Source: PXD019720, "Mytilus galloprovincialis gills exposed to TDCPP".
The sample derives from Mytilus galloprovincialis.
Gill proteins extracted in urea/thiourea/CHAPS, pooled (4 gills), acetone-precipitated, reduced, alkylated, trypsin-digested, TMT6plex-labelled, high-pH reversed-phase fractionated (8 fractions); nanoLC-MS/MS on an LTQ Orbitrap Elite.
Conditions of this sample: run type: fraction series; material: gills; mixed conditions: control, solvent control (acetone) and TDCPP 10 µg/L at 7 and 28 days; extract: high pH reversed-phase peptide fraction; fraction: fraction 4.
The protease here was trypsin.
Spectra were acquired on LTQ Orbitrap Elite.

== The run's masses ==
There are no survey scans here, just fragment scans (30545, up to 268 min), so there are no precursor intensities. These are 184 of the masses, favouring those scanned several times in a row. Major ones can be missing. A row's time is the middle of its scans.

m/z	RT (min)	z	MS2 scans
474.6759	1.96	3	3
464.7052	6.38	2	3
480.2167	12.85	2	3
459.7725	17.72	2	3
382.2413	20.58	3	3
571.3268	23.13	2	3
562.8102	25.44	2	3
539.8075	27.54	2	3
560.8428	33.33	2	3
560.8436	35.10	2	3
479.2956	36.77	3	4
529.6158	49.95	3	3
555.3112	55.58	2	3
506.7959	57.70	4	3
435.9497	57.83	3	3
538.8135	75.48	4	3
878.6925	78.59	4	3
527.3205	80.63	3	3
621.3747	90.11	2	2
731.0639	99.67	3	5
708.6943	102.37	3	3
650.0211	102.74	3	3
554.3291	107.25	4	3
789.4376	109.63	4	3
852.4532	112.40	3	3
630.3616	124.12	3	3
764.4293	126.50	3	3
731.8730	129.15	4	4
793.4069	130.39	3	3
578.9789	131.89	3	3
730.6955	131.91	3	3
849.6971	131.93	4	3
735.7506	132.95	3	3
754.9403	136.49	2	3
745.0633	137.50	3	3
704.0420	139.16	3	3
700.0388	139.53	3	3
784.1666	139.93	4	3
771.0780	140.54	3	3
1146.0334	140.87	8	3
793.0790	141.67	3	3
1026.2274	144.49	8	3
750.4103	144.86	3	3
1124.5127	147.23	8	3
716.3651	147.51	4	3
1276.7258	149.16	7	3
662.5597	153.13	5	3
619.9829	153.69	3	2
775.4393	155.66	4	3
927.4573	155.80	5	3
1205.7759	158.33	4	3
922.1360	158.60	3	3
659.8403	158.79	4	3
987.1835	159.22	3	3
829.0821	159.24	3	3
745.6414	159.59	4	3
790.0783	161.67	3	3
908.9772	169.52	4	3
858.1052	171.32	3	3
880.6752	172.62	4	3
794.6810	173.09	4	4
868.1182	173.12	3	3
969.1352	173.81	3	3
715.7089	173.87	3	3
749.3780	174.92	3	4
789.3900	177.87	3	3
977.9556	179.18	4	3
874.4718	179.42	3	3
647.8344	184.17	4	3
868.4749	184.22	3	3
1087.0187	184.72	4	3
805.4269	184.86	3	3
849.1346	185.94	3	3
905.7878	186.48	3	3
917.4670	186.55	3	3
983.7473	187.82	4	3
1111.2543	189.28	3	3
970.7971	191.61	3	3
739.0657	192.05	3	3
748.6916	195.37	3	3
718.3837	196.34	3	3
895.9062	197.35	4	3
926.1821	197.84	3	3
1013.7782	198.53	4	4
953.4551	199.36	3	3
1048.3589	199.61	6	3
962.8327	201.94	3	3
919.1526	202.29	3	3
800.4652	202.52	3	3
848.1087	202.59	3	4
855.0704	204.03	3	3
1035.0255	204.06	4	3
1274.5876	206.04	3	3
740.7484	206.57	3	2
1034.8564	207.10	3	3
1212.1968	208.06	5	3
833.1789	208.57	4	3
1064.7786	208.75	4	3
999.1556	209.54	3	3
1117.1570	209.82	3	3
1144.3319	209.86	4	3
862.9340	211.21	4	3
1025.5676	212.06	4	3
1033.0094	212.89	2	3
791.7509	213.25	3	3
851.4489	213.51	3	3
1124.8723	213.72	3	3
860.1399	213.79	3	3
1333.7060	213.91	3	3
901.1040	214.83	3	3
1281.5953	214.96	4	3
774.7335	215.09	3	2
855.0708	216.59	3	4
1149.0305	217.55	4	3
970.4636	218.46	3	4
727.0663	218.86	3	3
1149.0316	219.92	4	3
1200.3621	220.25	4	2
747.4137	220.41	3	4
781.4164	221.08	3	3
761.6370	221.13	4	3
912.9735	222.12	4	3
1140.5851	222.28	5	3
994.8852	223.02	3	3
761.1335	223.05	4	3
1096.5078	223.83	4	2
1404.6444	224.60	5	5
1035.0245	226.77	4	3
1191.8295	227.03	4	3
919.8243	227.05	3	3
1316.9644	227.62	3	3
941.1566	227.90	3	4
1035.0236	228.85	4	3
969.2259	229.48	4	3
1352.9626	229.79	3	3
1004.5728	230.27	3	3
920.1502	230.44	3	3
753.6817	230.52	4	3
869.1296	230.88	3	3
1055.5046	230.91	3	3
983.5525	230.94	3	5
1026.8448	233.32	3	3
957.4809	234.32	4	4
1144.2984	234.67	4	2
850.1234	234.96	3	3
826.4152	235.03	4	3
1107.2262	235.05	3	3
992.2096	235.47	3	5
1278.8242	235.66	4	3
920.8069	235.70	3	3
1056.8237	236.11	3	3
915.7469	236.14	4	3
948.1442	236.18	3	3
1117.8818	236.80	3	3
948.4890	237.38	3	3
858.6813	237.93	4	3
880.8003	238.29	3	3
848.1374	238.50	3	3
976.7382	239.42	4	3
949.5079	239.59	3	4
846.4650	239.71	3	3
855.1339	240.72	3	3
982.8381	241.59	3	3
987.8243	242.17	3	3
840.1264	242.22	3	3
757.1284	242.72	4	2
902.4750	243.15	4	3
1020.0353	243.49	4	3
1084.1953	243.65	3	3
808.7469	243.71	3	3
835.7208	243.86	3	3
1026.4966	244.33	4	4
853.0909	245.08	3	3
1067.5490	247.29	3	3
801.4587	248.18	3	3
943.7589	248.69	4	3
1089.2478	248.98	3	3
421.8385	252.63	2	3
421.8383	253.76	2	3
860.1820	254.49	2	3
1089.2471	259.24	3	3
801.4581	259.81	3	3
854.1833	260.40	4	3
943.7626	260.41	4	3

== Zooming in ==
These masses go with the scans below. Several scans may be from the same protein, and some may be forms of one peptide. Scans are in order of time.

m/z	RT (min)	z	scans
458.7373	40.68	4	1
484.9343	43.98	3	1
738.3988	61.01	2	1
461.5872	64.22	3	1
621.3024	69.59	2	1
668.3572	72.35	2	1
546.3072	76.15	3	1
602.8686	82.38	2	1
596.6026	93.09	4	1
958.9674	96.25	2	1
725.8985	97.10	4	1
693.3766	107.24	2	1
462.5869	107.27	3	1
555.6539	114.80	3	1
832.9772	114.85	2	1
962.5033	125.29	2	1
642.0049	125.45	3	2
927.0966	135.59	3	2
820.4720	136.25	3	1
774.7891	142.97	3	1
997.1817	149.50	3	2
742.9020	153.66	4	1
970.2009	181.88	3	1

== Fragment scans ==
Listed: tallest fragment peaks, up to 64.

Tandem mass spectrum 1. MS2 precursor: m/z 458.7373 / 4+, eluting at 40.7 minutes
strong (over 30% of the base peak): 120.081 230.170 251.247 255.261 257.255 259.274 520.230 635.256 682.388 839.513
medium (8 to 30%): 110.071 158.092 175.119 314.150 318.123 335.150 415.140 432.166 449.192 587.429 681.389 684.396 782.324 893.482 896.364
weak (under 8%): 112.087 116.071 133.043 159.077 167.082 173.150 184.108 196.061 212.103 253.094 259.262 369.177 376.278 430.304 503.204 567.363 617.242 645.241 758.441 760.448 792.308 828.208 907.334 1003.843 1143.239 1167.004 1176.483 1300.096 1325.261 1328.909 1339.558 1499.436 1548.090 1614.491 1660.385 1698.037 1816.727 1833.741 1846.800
Potential peptides: {"(+229.16)-K(+229.16)HDPNFDANC(+57.02)R": "99%"}
Source protein: Golgi apparatus protein 1 (MGAL_10B091160, A0A8B6HJY5)
Fragment assignments: 175.119 = y1 | 335.150 = y2 | 449.192 = y3 | 520.230 = y4 | 635.256 = y5 | 782.324 = y6 | 896.364 = y7 | 587.429 = b1 | 839.513 = b3 | 158.092 = y1-17 | 318.123 = y2-17 | 432.166 = y3-17 | 503.204 = y4-17 | 617.242 = y5-18 | 184.108 = internal-PN-28 | 212.103 = internal-PN | 253.094 = internal-HD | 110.071 = immonium H | 112.087 = immonium R-17 | 120.081 = immonium F | 133.043 = immonium C(cam) | 230.170 = tag ion

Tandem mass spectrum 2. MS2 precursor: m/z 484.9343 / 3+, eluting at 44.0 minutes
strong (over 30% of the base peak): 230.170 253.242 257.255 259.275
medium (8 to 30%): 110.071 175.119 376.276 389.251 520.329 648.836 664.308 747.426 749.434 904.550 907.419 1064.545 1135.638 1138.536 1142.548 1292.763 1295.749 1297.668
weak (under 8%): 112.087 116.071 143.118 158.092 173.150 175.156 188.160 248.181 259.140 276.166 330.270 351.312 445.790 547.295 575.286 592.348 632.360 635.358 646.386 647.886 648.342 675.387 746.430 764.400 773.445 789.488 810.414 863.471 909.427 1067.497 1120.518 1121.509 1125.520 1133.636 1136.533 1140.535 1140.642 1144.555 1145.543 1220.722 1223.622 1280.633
Potential peptides: {"(+229.16)-SK(+229.16)DC(+57.02)DLTR": "90%"}
Source protein: Uncharacterized protein (MGAL_10B021685, A0A8B6E213)
Fragment assignments: 175.119 = y1 | 276.166 = y2 | 389.251 = y3 | 664.308 = y5 | 789.488 = b3 | 1064.545 = b5 | 158.092 = y1-17 | 259.140 = y2-17 | 112.087 = immonium R-17 | 230.170 = tag ion

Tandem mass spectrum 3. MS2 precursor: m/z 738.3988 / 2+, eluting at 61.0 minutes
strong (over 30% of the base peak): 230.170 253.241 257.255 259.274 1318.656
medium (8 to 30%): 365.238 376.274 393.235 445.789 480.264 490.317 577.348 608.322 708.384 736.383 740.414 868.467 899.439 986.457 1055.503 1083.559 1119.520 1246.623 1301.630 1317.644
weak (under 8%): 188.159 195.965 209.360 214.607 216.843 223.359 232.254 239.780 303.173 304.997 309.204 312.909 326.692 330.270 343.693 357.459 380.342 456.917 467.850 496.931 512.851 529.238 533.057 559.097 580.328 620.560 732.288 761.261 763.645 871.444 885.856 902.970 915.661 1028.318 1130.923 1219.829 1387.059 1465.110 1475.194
Potential peptides: {"(+229.16)-YSQQYSNK(+229.16)": "99%"}
Source protein: Oligosaccharyltransferase complex subunit gamma (MGAL_10B039783, A0A8B6DQT8)
Fragment assignments: 376.274 = y1 | 490.317 = y2 | 577.348 = y3 | 740.414 = y4 | 868.467 = y5 | 1083.559 = y7 | 393.235 = b1 | 480.264 = b2 | 608.322 = b3 | 736.383 = b4 | 899.439 = b5 | 365.238 = a1 | 580.328 = a3 | 708.384 = a4 | 871.444 = a5 | 230.170 = tag ion

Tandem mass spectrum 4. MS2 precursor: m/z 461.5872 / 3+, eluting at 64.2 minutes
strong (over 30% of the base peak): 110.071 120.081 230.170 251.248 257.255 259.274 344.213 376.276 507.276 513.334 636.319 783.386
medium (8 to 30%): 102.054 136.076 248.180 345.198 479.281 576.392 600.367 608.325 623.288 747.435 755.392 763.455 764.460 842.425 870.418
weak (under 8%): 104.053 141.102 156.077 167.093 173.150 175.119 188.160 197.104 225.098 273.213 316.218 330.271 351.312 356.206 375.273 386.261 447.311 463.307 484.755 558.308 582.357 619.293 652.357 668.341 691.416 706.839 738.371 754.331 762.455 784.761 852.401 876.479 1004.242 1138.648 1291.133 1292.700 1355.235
Potential peptides: {"(+229.16)-NYEFSHK(+229.16)": "99%"}
Source protein: Golgi apparatus protein 1 (MGAL_10B091160, A0A8B6HJY5)
Fragment assignments: 376.276 = y1 | 513.334 = y2 | 600.367 = y3 | 747.435 = y4 | 876.479 = y5 | 344.213 = b1 | 507.276 = b2 | 636.319 = b3 | 783.386 = b4 | 870.418 = b5 | 582.357 = y3-18 | 619.293 = b3-17 | 852.401 = b5-18 | 316.218 = a1 | 479.281 = a2 | 608.325 = a3 | 755.392 = a4 | 842.425 = a5 | 197.104 = internal-SH-28 | 225.098 = internal-SH | 102.054 = immonium E | 110.071 = immonium H | 120.081 = immonium F | 136.076 = immonium Y | 230.170 = tag ion

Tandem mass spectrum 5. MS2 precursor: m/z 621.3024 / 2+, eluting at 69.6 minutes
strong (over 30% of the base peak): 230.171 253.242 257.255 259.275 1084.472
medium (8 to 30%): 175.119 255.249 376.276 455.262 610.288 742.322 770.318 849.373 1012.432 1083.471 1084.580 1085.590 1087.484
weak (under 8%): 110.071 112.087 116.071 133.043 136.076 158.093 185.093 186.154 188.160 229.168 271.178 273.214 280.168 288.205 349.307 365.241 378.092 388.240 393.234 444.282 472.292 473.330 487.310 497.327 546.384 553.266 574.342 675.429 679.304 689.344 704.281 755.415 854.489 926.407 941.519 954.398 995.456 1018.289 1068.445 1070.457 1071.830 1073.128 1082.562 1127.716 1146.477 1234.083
Potential peptides: {"(+229.16)-YC(+57.02)GC(+57.02)PSLR": "90%"}
Source protein: Uncharacterized protein (MGAL_10B048467, A0A8B6ECD0)
Fragment assignments: 175.119 = y1 | 288.205 = y2 | 472.292 = y4 | 689.344 = y6 | 849.373 = y7 | 393.234 = b1 | 553.266 = b2 | 610.288 = b3 | 770.318 = b4 | 954.398 = b6 | 158.093 = y1-17 | 271.178 = y2-17 | 455.262 = y4-17 | 365.241 = a1 | 742.322 = a4 | 926.407 = a6 | 112.087 = immonium R-17 | 133.043 = immonium C(cam) | 136.076 = immonium Y | 230.171 = tag ion

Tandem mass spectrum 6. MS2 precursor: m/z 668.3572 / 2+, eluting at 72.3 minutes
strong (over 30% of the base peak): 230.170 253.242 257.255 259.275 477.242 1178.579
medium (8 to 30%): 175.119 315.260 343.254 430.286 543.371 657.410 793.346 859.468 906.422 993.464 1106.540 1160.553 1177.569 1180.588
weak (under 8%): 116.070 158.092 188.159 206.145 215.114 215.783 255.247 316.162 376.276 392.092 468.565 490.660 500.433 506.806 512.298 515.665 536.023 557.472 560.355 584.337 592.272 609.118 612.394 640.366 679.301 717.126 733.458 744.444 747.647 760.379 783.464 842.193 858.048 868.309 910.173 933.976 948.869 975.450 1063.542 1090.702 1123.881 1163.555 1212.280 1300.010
Potential peptides: {"(+229.16)-ISINSDGSTGR": "99%"}
Source protein: Phosphoinositide phospholipase C (MGAL_10B063215, A0A8B6GJX6)
Fragment assignments: 175.119 = y1 | 477.242 = y5 | 592.272 = y6 | 679.301 = y7 | 793.346 = y8 | 906.422 = y9 | 993.464 = y10 | 343.254 = b1 | 430.286 = b2 | 543.371 = b3 | 657.410 = b4 | 744.444 = b5 | 859.468 = b6 | 158.092 = y1-17 | 215.114 = y2-17 | 316.162 = y3-17 | 975.450 = y10-18 | 315.260 = a1 | 230.170 = tag ion

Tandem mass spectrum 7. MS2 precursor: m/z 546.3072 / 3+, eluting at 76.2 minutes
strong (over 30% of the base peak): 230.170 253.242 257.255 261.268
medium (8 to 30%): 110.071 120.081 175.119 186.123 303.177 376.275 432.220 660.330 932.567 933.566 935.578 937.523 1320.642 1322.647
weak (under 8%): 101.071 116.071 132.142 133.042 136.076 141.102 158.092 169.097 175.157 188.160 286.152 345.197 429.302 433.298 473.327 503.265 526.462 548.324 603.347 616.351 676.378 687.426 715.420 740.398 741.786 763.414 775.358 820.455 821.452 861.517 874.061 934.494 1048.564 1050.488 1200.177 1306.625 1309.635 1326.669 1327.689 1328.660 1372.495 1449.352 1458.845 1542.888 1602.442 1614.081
Potential peptides: {"(+229.16)-K(+229.16)FQDLDEQR": "90%"}
Source protein: Proline-serine-threonine phosphatase interacting protein 2 (MGAL_10B020780, A0A8B6CUU3)
Fragment assignments: 175.119 = y1 | 303.177 = y2 | 432.220 = y3 | 660.330 = y5 | 775.358 = y6 | 1050.488 = y8 | 603.347 = b6^2+ | 158.092 = y1-17 | 286.152 = y2-17 | 101.071 = immonium Q | 120.081 = immonium F | 230.170 = tag ion

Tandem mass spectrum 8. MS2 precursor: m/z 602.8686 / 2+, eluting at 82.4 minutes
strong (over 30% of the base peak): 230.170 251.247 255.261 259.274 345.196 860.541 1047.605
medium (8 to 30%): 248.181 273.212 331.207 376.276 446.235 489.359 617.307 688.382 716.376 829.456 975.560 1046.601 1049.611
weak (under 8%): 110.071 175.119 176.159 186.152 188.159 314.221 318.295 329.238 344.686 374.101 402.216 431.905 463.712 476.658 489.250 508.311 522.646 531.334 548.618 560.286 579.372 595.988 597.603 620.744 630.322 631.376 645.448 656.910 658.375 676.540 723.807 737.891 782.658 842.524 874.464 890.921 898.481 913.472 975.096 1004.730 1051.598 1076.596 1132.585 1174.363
Potential peptides: {"(+229.16)-N(+0.98)GSAGVLK(+229.16)": "99%"}
Source protein: RING-type E3 ubiquitin transferase (MGAL_10B063918, A0A8B6CCB1)
Fragment assignments: 376.276 = y1 | 489.359 = y2 | 645.448 = y4 | 860.541 = y7 | 345.196 = b1 | 402.216 = b2 | 489.250 = b3 | 560.286 = b4 | 617.307 = b5 | 716.376 = b6 | 829.456 = b7 | 842.524 = y7-18 | 688.382 = a6 | 230.170 = tag ion

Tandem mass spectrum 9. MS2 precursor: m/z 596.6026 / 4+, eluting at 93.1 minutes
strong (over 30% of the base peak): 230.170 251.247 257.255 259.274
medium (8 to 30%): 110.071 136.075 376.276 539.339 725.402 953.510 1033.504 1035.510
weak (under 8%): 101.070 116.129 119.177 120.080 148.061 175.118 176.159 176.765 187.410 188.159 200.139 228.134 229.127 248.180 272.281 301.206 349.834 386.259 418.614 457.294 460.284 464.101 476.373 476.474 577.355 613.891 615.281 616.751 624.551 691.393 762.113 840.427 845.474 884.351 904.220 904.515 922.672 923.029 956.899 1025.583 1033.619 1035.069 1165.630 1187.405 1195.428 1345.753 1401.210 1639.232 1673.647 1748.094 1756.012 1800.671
Potential peptides: {"(+229.16)-EK(+229.16)EEVK(+229.16)LDADYK(+229.16)": "90%"}
Source protein: Golgi apparatus protein 1 (MGAL_10B091160, A0A8B6HJY5)
Fragment assignments: 376.276 = y1 | 539.339 = y2 | 725.402 = y4 | 840.427 = y5 | 953.510 = y6 | 577.355 = b9^3+ | 923.029 = b10^2+ | 136.075 = immonium Y | 230.170 = tag ion

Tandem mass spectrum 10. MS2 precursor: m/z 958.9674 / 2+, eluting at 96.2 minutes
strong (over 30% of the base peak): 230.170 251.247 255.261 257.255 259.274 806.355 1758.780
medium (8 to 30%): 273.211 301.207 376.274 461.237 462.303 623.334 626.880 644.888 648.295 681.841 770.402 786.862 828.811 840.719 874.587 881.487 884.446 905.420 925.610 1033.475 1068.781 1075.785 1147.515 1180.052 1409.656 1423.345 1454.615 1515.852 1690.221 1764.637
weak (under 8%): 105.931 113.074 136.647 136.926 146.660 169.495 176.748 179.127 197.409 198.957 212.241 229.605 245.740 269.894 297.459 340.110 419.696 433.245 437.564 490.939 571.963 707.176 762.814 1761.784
Potential peptides: {"(+229.16)-AC(+57.02)TEDVQNFC(+57.02)SK(+229.16)": "99%"}
Source protein: Golgi apparatus protein 1 (MGAL_10B091160, A0A8B6HJY5)
Fragment assignments: 376.274 = y1 | 623.334 = y3 | 770.402 = y4 | 884.446 = y5 | 301.207 = b1 | 461.237 = b2 | 806.355 = b5 | 905.420 = b6 | 1033.475 = b7 | 1147.515 = b8 | 1454.615 = b10 | 273.211 = a1 | 433.245 = a2 | 230.170 = tag ion

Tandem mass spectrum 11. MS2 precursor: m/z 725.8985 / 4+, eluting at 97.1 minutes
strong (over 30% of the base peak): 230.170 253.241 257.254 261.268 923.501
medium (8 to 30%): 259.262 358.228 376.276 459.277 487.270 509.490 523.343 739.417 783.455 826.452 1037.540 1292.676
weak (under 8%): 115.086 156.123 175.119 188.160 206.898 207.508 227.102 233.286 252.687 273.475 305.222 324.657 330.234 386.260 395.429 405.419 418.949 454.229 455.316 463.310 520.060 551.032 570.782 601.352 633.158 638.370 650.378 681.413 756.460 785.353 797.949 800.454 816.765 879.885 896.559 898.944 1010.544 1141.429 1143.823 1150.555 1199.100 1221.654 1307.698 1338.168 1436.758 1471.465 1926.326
Potential peptides: {"(+229.16)-QEPK(+229.16)PETPLDNRNPSTDFK(+229.16)": "99%"}
Source protein: RING-type E3 ubiquitin transferase (MGAL_10B063918, A0A8B6CCB1)
Fragment assignments: 376.276 = y1 | 523.343 = y2 | 638.370 = y3 | 739.417 = y4 | 826.452 = y5 | 923.501 = y6 | 1037.540 = y7 | 1307.698 = y9 | 358.228 = b1 | 487.270 = b2 | 330.234 = a1 | 459.277 = a2 | 681.413 = internal-EPK(+229.16)P | 230.170 = tag ion

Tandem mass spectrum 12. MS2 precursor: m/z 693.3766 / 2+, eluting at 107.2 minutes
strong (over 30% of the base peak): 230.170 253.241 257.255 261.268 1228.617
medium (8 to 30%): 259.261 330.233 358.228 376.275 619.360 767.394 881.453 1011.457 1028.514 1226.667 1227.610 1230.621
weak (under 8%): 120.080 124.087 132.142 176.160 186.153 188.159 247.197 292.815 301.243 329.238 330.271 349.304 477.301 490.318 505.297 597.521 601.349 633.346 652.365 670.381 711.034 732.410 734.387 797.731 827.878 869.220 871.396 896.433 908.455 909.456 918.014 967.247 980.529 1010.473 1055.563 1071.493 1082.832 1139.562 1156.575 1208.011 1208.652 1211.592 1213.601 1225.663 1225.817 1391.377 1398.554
Potential peptides: {"(+229.16)-QFFDENK(+229.16)": "99%"}
Source protein: thiopurine S-methyltransferase (MGAL_10B062599, A0A8B6DL36)
Fragment assignments: 376.275 = y1 | 490.318 = y2 | 619.360 = y3 | 734.387 = y4 | 881.453 = y5 | 1028.514 = y6 | 358.228 = b1 | 505.297 = b2 | 652.365 = b3 | 767.394 = b4 | 896.433 = b5 | 1010.473 = b6 | 601.349 = y3-18 | 330.233 = a1 | 477.301 = a2 | 120.080 = immonium F | 230.170 = tag ion

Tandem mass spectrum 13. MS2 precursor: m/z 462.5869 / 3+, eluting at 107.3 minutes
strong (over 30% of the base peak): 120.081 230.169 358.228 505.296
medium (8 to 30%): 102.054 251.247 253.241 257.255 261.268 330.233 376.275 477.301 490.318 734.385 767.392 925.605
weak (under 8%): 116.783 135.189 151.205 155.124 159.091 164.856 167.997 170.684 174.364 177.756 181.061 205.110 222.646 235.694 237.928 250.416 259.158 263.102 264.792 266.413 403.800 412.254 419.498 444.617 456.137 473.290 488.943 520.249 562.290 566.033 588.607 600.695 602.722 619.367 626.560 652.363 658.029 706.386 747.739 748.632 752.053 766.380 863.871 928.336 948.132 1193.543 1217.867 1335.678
The same neutral mass as scan 12, at another charge and at about the same time. Recurring here: that scan's b1, b2, b3, b4, y1, y2 and y4.
Potential peptides: {"(+229.16)-QFFDENK(+229.16)": "99%"}
Source protein: thiopurine S-methyltransferase (MGAL_10B062599, A0A8B6DL36)
Fragment assignments: 376.275 = y1 | 490.318 = y2 | 734.385 = y4 | 358.228 = b1 | 505.296 = b2 | 652.363 = b3 | 767.392 = b4 | 473.290 = y2-17 | 330.233 = a1 | 477.301 = a2 | 263.102 = internal-FD | 102.054 = immonium E | 120.081 = immonium F | 230.169 = tag ion

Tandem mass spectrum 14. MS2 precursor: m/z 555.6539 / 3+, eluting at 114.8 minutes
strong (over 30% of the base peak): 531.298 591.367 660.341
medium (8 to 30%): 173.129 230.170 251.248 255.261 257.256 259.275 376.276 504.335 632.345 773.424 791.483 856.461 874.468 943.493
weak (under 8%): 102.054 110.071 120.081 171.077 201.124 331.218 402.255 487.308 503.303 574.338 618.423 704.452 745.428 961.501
Potential peptides: {"(+229.16)-TAEELTSLSQK(+229.16)": "99%"}
Source protein: Trifunctional enzyme subunit alpha, mitochondrial (MGAL_10B033388, A0A8B6CMG1)
Fragment assignments: 376.276 = y1 | 504.335 = y2 | 591.367 = y3 | 704.452 = y4 | 791.483 = y5 | 331.218 = b1 | 402.255 = b2 | 531.298 = b3 | 660.341 = b4 | 773.424 = b5 | 874.468 = b6 | 961.501 = b7 | 487.308 = y2-17 | 574.338 = y3-17 | 856.461 = b6-18 | 943.493 = b7-18 | 632.345 = a4 | 745.428 = a5 | 173.129 = internal-SL-28 | 201.124 = internal-SL | 102.054 = immonium E | 230.170 = tag ion

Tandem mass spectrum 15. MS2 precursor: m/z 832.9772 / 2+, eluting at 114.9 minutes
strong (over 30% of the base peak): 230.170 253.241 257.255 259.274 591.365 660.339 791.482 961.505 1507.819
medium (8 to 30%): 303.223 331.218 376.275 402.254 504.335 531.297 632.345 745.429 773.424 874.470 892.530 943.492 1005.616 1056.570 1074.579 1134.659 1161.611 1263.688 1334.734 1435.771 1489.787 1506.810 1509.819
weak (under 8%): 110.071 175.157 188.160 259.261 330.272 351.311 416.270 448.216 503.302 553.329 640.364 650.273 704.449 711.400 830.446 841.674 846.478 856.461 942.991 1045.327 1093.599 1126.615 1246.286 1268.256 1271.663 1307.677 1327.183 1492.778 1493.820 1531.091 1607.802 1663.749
Same neutral mass as scan 14, at another charge and at about the same time. Shared peaks include scan 14's b5, b6, b7, y1, y2, y3, y4 and y5.
Potential peptides: {"(+229.16)-TAEELTSLSQK(+229.16)": "99%"}
Source protein: Trifunctional enzyme subunit alpha, mitochondrial (MGAL_10B033388, A0A8B6CMG1)
Fragment assignments: 376.275 = y1 | 504.335 = y2 | 591.365 = y3 | 704.449 = y4 | 791.482 = y5 | 892.530 = y6 | 1005.616 = y7 | 1134.659 = y8 | 1263.688 = y9 | 632.345 = y9^2+ | 1334.734 = y10 | 331.218 = b1 | 402.254 = b2 | 531.297 = b3 | 660.339 = b4 | 773.424 = b5 | 874.470 = b6 | 961.505 = b7 | 1074.579 = b8 | 1161.611 = b9 | 856.461 = b6-18 | 943.492 = b7-18 | 1056.570 = b8-18 | 1271.663 = b10-18 | 303.223 = a1 | 745.429 = a5 | 846.478 = a6 | 230.170 = tag ion

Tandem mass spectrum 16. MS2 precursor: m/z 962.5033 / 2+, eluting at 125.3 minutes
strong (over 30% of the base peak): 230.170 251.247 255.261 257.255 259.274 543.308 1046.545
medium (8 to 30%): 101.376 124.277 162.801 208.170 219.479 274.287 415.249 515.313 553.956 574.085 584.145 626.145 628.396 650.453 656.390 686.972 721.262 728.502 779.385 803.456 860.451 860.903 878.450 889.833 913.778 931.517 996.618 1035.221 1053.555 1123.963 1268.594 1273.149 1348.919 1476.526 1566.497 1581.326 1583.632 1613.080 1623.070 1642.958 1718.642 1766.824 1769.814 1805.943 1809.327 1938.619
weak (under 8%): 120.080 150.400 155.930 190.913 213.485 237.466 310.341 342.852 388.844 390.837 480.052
Potential peptides: {"(+229.16)-GQQIFQDVENC(+57.02)K(+229.16)": "99%"}
Source protein: Trifunctional enzyme subunit alpha, mitochondrial (MGAL_10B033388, A0A8B6CMG1)
Fragment assignments: 779.385 = y4 | 878.450 = y5 | 1268.594 = y8 | 415.249 = b2 | 543.308 = b3 | 656.390 = b4 | 803.456 = b5 | 931.517 = b6 | 1046.545 = b7 | 860.451 = y5-18 | 515.313 = a3 | 628.396 = a4 | 120.080 = immonium F | 230.170 = tag ion

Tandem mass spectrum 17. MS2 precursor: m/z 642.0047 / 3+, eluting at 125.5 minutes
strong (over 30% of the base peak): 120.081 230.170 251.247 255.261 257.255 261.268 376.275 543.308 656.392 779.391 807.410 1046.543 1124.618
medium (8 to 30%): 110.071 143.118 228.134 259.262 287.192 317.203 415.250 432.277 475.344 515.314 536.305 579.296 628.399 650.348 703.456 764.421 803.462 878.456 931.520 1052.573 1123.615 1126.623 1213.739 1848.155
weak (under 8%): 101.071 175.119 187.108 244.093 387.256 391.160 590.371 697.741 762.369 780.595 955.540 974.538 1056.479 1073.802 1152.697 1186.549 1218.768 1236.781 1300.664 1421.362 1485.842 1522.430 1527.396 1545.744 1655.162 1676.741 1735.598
The same neutral mass as scan 16, at another charge and at about the same time. Shared peaks include that scan's b2, b3, b4, b5, b6, b7, y4 and y5.
Potential peptides: {"(+229.16)-GQQIFQDVENC(+57.02)K(+229.16)": "99%"}
Source protein: Trifunctional enzyme subunit alpha, mitochondrial (MGAL_10B033388, A0A8B6CMG1)
Fragment assignments: 376.275 = y1 | 536.305 = y2 | 650.348 = y3 | 779.391 = y4 | 878.456 = y5 | 287.192 = b1 | 415.250 = b2 | 543.308 = b3 | 656.392 = b4 | 803.462 = b5 | 931.520 = b6 | 1046.543 = b7 | 762.369 = y4-17 | 387.256 = a2 | 515.314 = a3 | 628.399 = a4 | 391.160 = internal-FQD | 101.071 = immonium Q | 120.081 = immonium F | 230.170 = tag ion
Likely co-fragmented peptide: (+229.16)-SFDIDVK(+229.16) (2+, m/z 641.38): 475.344 = y2 | 579.296 = b3 | 590.371 = y3 | 703.456 = y4 | 807.410 = b5

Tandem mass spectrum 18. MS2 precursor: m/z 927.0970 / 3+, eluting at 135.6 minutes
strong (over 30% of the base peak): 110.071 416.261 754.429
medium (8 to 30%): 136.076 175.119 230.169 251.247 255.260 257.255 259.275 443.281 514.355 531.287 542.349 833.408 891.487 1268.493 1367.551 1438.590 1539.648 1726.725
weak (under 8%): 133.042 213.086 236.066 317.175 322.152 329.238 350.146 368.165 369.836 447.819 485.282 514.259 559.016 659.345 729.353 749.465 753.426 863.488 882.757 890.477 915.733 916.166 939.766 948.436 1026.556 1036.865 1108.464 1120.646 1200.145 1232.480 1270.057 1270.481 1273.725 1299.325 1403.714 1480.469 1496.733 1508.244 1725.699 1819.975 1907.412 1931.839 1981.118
Potential peptides: {"(+229.16)-VNVPDHYWTAVC(+57.02)C(+57.02)DSSGAN(+0.98)GALR": "99%"}
Source protein: Uncharacterized protein (MGAL_10B079475, A0A8B6GZT6)
Fragment assignments: 175.119 = y1 | 416.261 = y4 | 531.287 = y5 | 659.345 = y7 | 833.408 = y9 | 948.436 = y10 | 1108.464 = y11 | 1268.493 = y12 | 1438.590 = y14 | 1539.648 = y15 | 329.238 = b1 | 443.281 = b2 | 542.349 = b3 | 754.429 = b5 | 891.487 = b6 | 514.259 = y5-17 | 729.353 = y8-17 | 514.355 = a3 | 863.488 = a6 | 213.086 = internal-PD | 350.146 = internal-PDH | 110.071 = immonium H | 133.042 = immonium C(cam) | 136.076 = immonium Y | 230.169 = tag ion

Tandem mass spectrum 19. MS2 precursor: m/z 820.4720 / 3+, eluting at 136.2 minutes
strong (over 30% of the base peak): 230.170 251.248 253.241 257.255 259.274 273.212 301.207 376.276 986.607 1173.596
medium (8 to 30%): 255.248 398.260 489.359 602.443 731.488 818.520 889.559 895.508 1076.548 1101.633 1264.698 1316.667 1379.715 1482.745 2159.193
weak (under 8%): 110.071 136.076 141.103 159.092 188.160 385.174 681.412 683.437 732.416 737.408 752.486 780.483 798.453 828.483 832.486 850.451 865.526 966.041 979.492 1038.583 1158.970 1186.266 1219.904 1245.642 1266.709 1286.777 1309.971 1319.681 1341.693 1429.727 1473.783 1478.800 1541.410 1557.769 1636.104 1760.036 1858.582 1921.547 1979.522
Potential peptides: {"(+229.16)-APPEK(+229.16)VDYDPASEILK(+229.16)": "99%"}
Source protein: thiopurine S-methyltransferase (MGAL_10B062599, A0A8B6DL36)
Fragment assignments: 376.276 = y1 | 489.359 = y2 | 602.443 = y3 | 731.488 = y4 | 818.520 = y5 | 889.559 = y6 | 986.607 = y7 | 1101.633 = y8 | 1264.698 = y9 | 1379.715 = y10 | 1478.800 = y11 | 2159.193 = y15 | 301.207 = b1 | 398.260 = b2 | 1473.783 = b9 | 737.408 = b9^2+ | 273.212 = a1 | 385.174 = internal-PASE | 681.412 = internal-PPEK(+229.16) | 780.483 = internal-PPEK(+229.16)V | 798.453 = internal-PEK(+229.16)VD | 895.508 = internal-PPEK(+229.16)VD | 136.076 = immonium Y | 230.170 = tag ion

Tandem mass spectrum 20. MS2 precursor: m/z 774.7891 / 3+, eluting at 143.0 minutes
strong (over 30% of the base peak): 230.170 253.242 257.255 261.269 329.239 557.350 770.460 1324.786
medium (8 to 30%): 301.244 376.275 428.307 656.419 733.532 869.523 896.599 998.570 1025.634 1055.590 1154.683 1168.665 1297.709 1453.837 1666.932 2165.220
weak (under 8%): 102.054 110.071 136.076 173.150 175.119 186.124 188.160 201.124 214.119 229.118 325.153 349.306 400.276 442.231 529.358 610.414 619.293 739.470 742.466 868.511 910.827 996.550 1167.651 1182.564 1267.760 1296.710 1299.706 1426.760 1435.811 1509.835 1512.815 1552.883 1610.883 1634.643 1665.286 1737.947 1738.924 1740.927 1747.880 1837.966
Potential peptides: {"(+229.16)-VVEVNVEGLEEYK(+229.16)K(+229.16)": "99%"}
Source protein: Thioredoxin domain-containing protein 17 (MGAL_10B091914, A0A8B6C797)
Fragment assignments: 376.275 = y1 | 733.532 = y2 | 896.599 = y3 | 1025.634 = y4 | 1154.683 = y5 | 1267.760 = y6 | 1324.786 = y7 | 1453.837 = y8 | 1552.883 = y9 | 1666.932 = y10 | 329.239 = b1 | 428.307 = b2 | 557.350 = b3 | 656.419 = b4 | 770.460 = b5 | 869.523 = b6 | 998.570 = b7 | 1055.590 = b8 | 1168.665 = b9 | 1297.709 = b10 | 1426.760 = b11 | 1435.811 = y8-18 | 301.244 = a1 | 529.358 = a3 | 742.466 = a5 | 186.124 = internal-VN-28 | 201.124 = internal-VE-28 | 214.119 = internal-VN | 229.118 = internal-VE | 442.231 = internal-VEVN | 102.054 = immonium E | 136.076 = immonium Y | 230.170 = tag ion

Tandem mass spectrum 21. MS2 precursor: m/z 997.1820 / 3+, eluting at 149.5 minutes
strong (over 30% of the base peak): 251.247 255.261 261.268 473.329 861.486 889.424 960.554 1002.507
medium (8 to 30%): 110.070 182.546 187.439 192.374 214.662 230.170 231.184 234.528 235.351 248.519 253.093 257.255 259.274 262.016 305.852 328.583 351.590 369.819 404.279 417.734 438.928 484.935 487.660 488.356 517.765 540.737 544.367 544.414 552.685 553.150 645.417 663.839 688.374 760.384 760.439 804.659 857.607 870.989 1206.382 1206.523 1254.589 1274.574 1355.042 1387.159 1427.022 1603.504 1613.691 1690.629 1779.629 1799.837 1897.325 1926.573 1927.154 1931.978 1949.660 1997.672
Potential peptides: {"(+229.16)-TNWEEIHDQYQGLSVVTDTAPK(+229.16)": "90%"}
Source protein: Enkurin (Enkurin, N0E3X2)
Fragment assignments: 473.329 = y2 | 544.367 = y3 | 645.417 = y4 | 760.439 = y5 | 861.486 = y6 | 960.554 = y7 | 760.384 = b4 | 889.424 = b5 | 1002.507 = b6 | 1254.589 = b8 | 110.070 = immonium H | 230.170 = tag ion

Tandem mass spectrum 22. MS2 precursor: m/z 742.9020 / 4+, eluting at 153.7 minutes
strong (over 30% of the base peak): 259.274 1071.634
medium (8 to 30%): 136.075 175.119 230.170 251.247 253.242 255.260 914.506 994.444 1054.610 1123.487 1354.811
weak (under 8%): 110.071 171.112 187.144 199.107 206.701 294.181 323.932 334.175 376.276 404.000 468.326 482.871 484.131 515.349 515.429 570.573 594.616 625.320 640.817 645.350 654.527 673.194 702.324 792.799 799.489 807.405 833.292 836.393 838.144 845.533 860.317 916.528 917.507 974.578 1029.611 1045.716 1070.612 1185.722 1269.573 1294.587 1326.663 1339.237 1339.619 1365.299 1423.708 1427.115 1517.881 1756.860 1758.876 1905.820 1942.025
Potential peptides: {"(+229.16)-MYTRDDEPTIYGLIPEAEIK(+229.16)R": "90%"}
Source protein: Enkurin (Enkurin, N0E3X2)
Fragment assignments: 175.119 = y1 | 845.533 = y5 | 974.578 = y6 | 1071.634 = y7 | 1354.811 = y10 | 1517.881 = y11 | 625.320 = b3 | 836.393 = b12^2+ | 515.349 = y2-17 | 1054.610 = y7-17 | 994.444 = b6-17 | 1123.487 = b7-17 | 334.175 = internal-IYG | 136.075 = immonium Y | 230.170 = tag ion

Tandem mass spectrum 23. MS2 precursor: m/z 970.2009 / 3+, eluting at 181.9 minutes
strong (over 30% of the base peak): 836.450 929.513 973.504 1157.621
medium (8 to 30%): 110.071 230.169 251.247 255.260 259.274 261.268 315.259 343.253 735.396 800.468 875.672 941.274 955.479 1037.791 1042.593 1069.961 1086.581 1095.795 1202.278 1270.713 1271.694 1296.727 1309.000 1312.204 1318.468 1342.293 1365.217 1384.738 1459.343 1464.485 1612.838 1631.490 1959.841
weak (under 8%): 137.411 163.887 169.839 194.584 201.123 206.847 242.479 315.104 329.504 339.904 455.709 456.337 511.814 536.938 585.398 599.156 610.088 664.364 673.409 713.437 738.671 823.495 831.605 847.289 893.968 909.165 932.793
Potential peptides: {"(+229.16)-IIQESEIDINIDPILHTAC(+57.02)QK(+229.16)": "99%"}
Source protein: Golgi apparatus protein 1 (MGAL_10B091160, A0A8B6HJY5)
Fragment assignments: 664.364 = y3 | 735.396 = y4 | 836.450 = y5 | 973.504 = y6 | 1086.581 = y7 | 1296.727 = y9 | 343.253 = b1 | 456.337 = b2 | 713.437 = b4 | 800.468 = b5 | 929.513 = b6 | 1042.593 = b7 | 1157.621 = b8 | 1270.713 = b9 | 1384.738 = b10 | 1612.838 = b12 | 315.259 = a1 | 110.071 = immonium H | 230.169 = tag ion

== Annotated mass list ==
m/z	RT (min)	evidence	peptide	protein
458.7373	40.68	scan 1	(+229.16)-K(+229.16)HDPNFDANC(+57.02)R	Golgi apparatus protein 1 (A0A8B6HJY5)
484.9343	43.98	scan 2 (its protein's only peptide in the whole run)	(+229.16)-SK(+229.16)DC(+57.02)DLTR	Uncharacterized protein (A0A8B6E213) (rests on one peptide)
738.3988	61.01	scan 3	(+229.16)-YSQQYSNK(+229.16)	Oligosaccharyltransferase complex subunit gamma (A0A8B6DQT8)
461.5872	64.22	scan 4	(+229.16)-NYEFSHK(+229.16)	Golgi apparatus protein 1 (A0A8B6HJY5)
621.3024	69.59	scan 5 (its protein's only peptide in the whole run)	(+229.16)-YC(+57.02)GC(+57.02)PSLR	Uncharacterized protein (A0A8B6ECD0) (rests on one peptide)
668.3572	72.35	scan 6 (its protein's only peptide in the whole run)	(+229.16)-ISINSDGSTGR	Phosphoinositide phospholipase C (A0A8B6GJX6) (rests on one peptide)
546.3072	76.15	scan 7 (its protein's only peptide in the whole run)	(+229.16)-K(+229.16)FQDLDEQR	Proline-serine-threonine phosphatase interacting protein 2 (A0A8B6CUU3) (rests on one peptide)
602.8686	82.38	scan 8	(+229.16)-N(+0.98)GSAGVLK(+229.16)	RING-type E3 ubiquitin transferase (A0A8B6CCB1)
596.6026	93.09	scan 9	(+229.16)-EK(+229.16)EEVK(+229.16)LDADYK(+229.16)	Golgi apparatus protein 1 (A0A8B6HJY5)
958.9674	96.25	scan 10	(+229.16)-AC(+57.02)TEDVQNFC(+57.02)SK(+229.16)	Golgi apparatus protein 1 (A0A8B6HJY5)
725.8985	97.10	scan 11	(+229.16)-QEPK(+229.16)PETPLDNRNPSTDFK(+229.16)	RING-type E3 ubiquitin transferase (A0A8B6CCB1)
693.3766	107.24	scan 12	(+229.16)-QFFDENK(+229.16)	thiopurine S-methyltransferase (A0A8B6DL36)
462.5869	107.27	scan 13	(+229.16)-QFFDENK(+229.16)	thiopurine S-methyltransferase (A0A8B6DL36)
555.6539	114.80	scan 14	(+229.16)-TAEELTSLSQK(+229.16)	Trifunctional enzyme subunit alpha, mitochondrial (A0A8B6CMG1)
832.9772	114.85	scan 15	(+229.16)-TAEELTSLSQK(+229.16)	Trifunctional enzyme subunit alpha, mitochondrial (A0A8B6CMG1)
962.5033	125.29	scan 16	(+229.16)-GQQIFQDVENC(+57.02)K(+229.16)	Trifunctional enzyme subunit alpha, mitochondrial (A0A8B6CMG1)
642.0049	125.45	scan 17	(+229.16)-GQQIFQDVENC(+57.02)K(+229.16)	Trifunctional enzyme subunit alpha, mitochondrial (A0A8B6CMG1)
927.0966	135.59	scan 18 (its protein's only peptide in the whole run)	(+229.16)-VNVPDHYWTAVC(+57.02)C(+57.02)DSSGAN(+0.98)GALR	Uncharacterized protein (A0A8B6GZT6) (rests on one peptide)
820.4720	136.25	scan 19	(+229.16)-APPEK(+229.16)VDYDPASEILK(+229.16)	thiopurine S-methyltransferase (A0A8B6DL36)
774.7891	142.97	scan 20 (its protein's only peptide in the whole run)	(+229.16)-VVEVNVEGLEEYK(+229.16)K(+229.16)	Thioredoxin domain-containing protein 17 (A0A8B6C797) (rests on one peptide)
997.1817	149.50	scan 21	(+229.16)-TNWEEIHDQYQGLSVVTDTAPK(+229.16)	Enkurin
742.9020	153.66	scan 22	(+229.16)-MYTRDDEPTIYGLIPEAEIK(+229.16)R	Enkurin
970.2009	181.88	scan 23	(+229.16)-IIQESEIDINIDPILHTAC(+57.02)QK(+229.16)	Golgi apparatus protein 1 (A0A8B6HJY5)

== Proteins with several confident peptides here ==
- Scans 1, 4, 9, 10 and 23: 5 peptides of Golgi apparatus protein 1 (MGAL_10B091160, A0A8B6HJY5). These scans cover residues 755-761, 831-842, 873-884, 911-921 and 1076-1096 of its 1202 residues.
- Scans 8 and 11: 2 peptides of RING-type E3 ubiquitin transferase (MGAL_10B063918, A0A8B6CCB1). These scans cover residues 883-901 and 944-951 of its 1340 residues.
- Scans 12, 13 and 19: 2 peptides of thiopurine S-methyltransferase (MGAL_10B062599, A0A8B6DL36). These scans cover residues 72-78 and 183-198 of its 214 residues.
- Scans 14, 15, 16 and 17: 2 peptides of Trifunctional enzyme subunit alpha, mitochondrial (MGAL_10B033388, A0A8B6CMG1). These scans cover residues 111-133 of its 764 residues.
- Scans 21 and 22: 2 peptides of Enkurin (Enkurin, N0E3X2). These scans cover residues 1-21 and 204-225 of its 256 residues.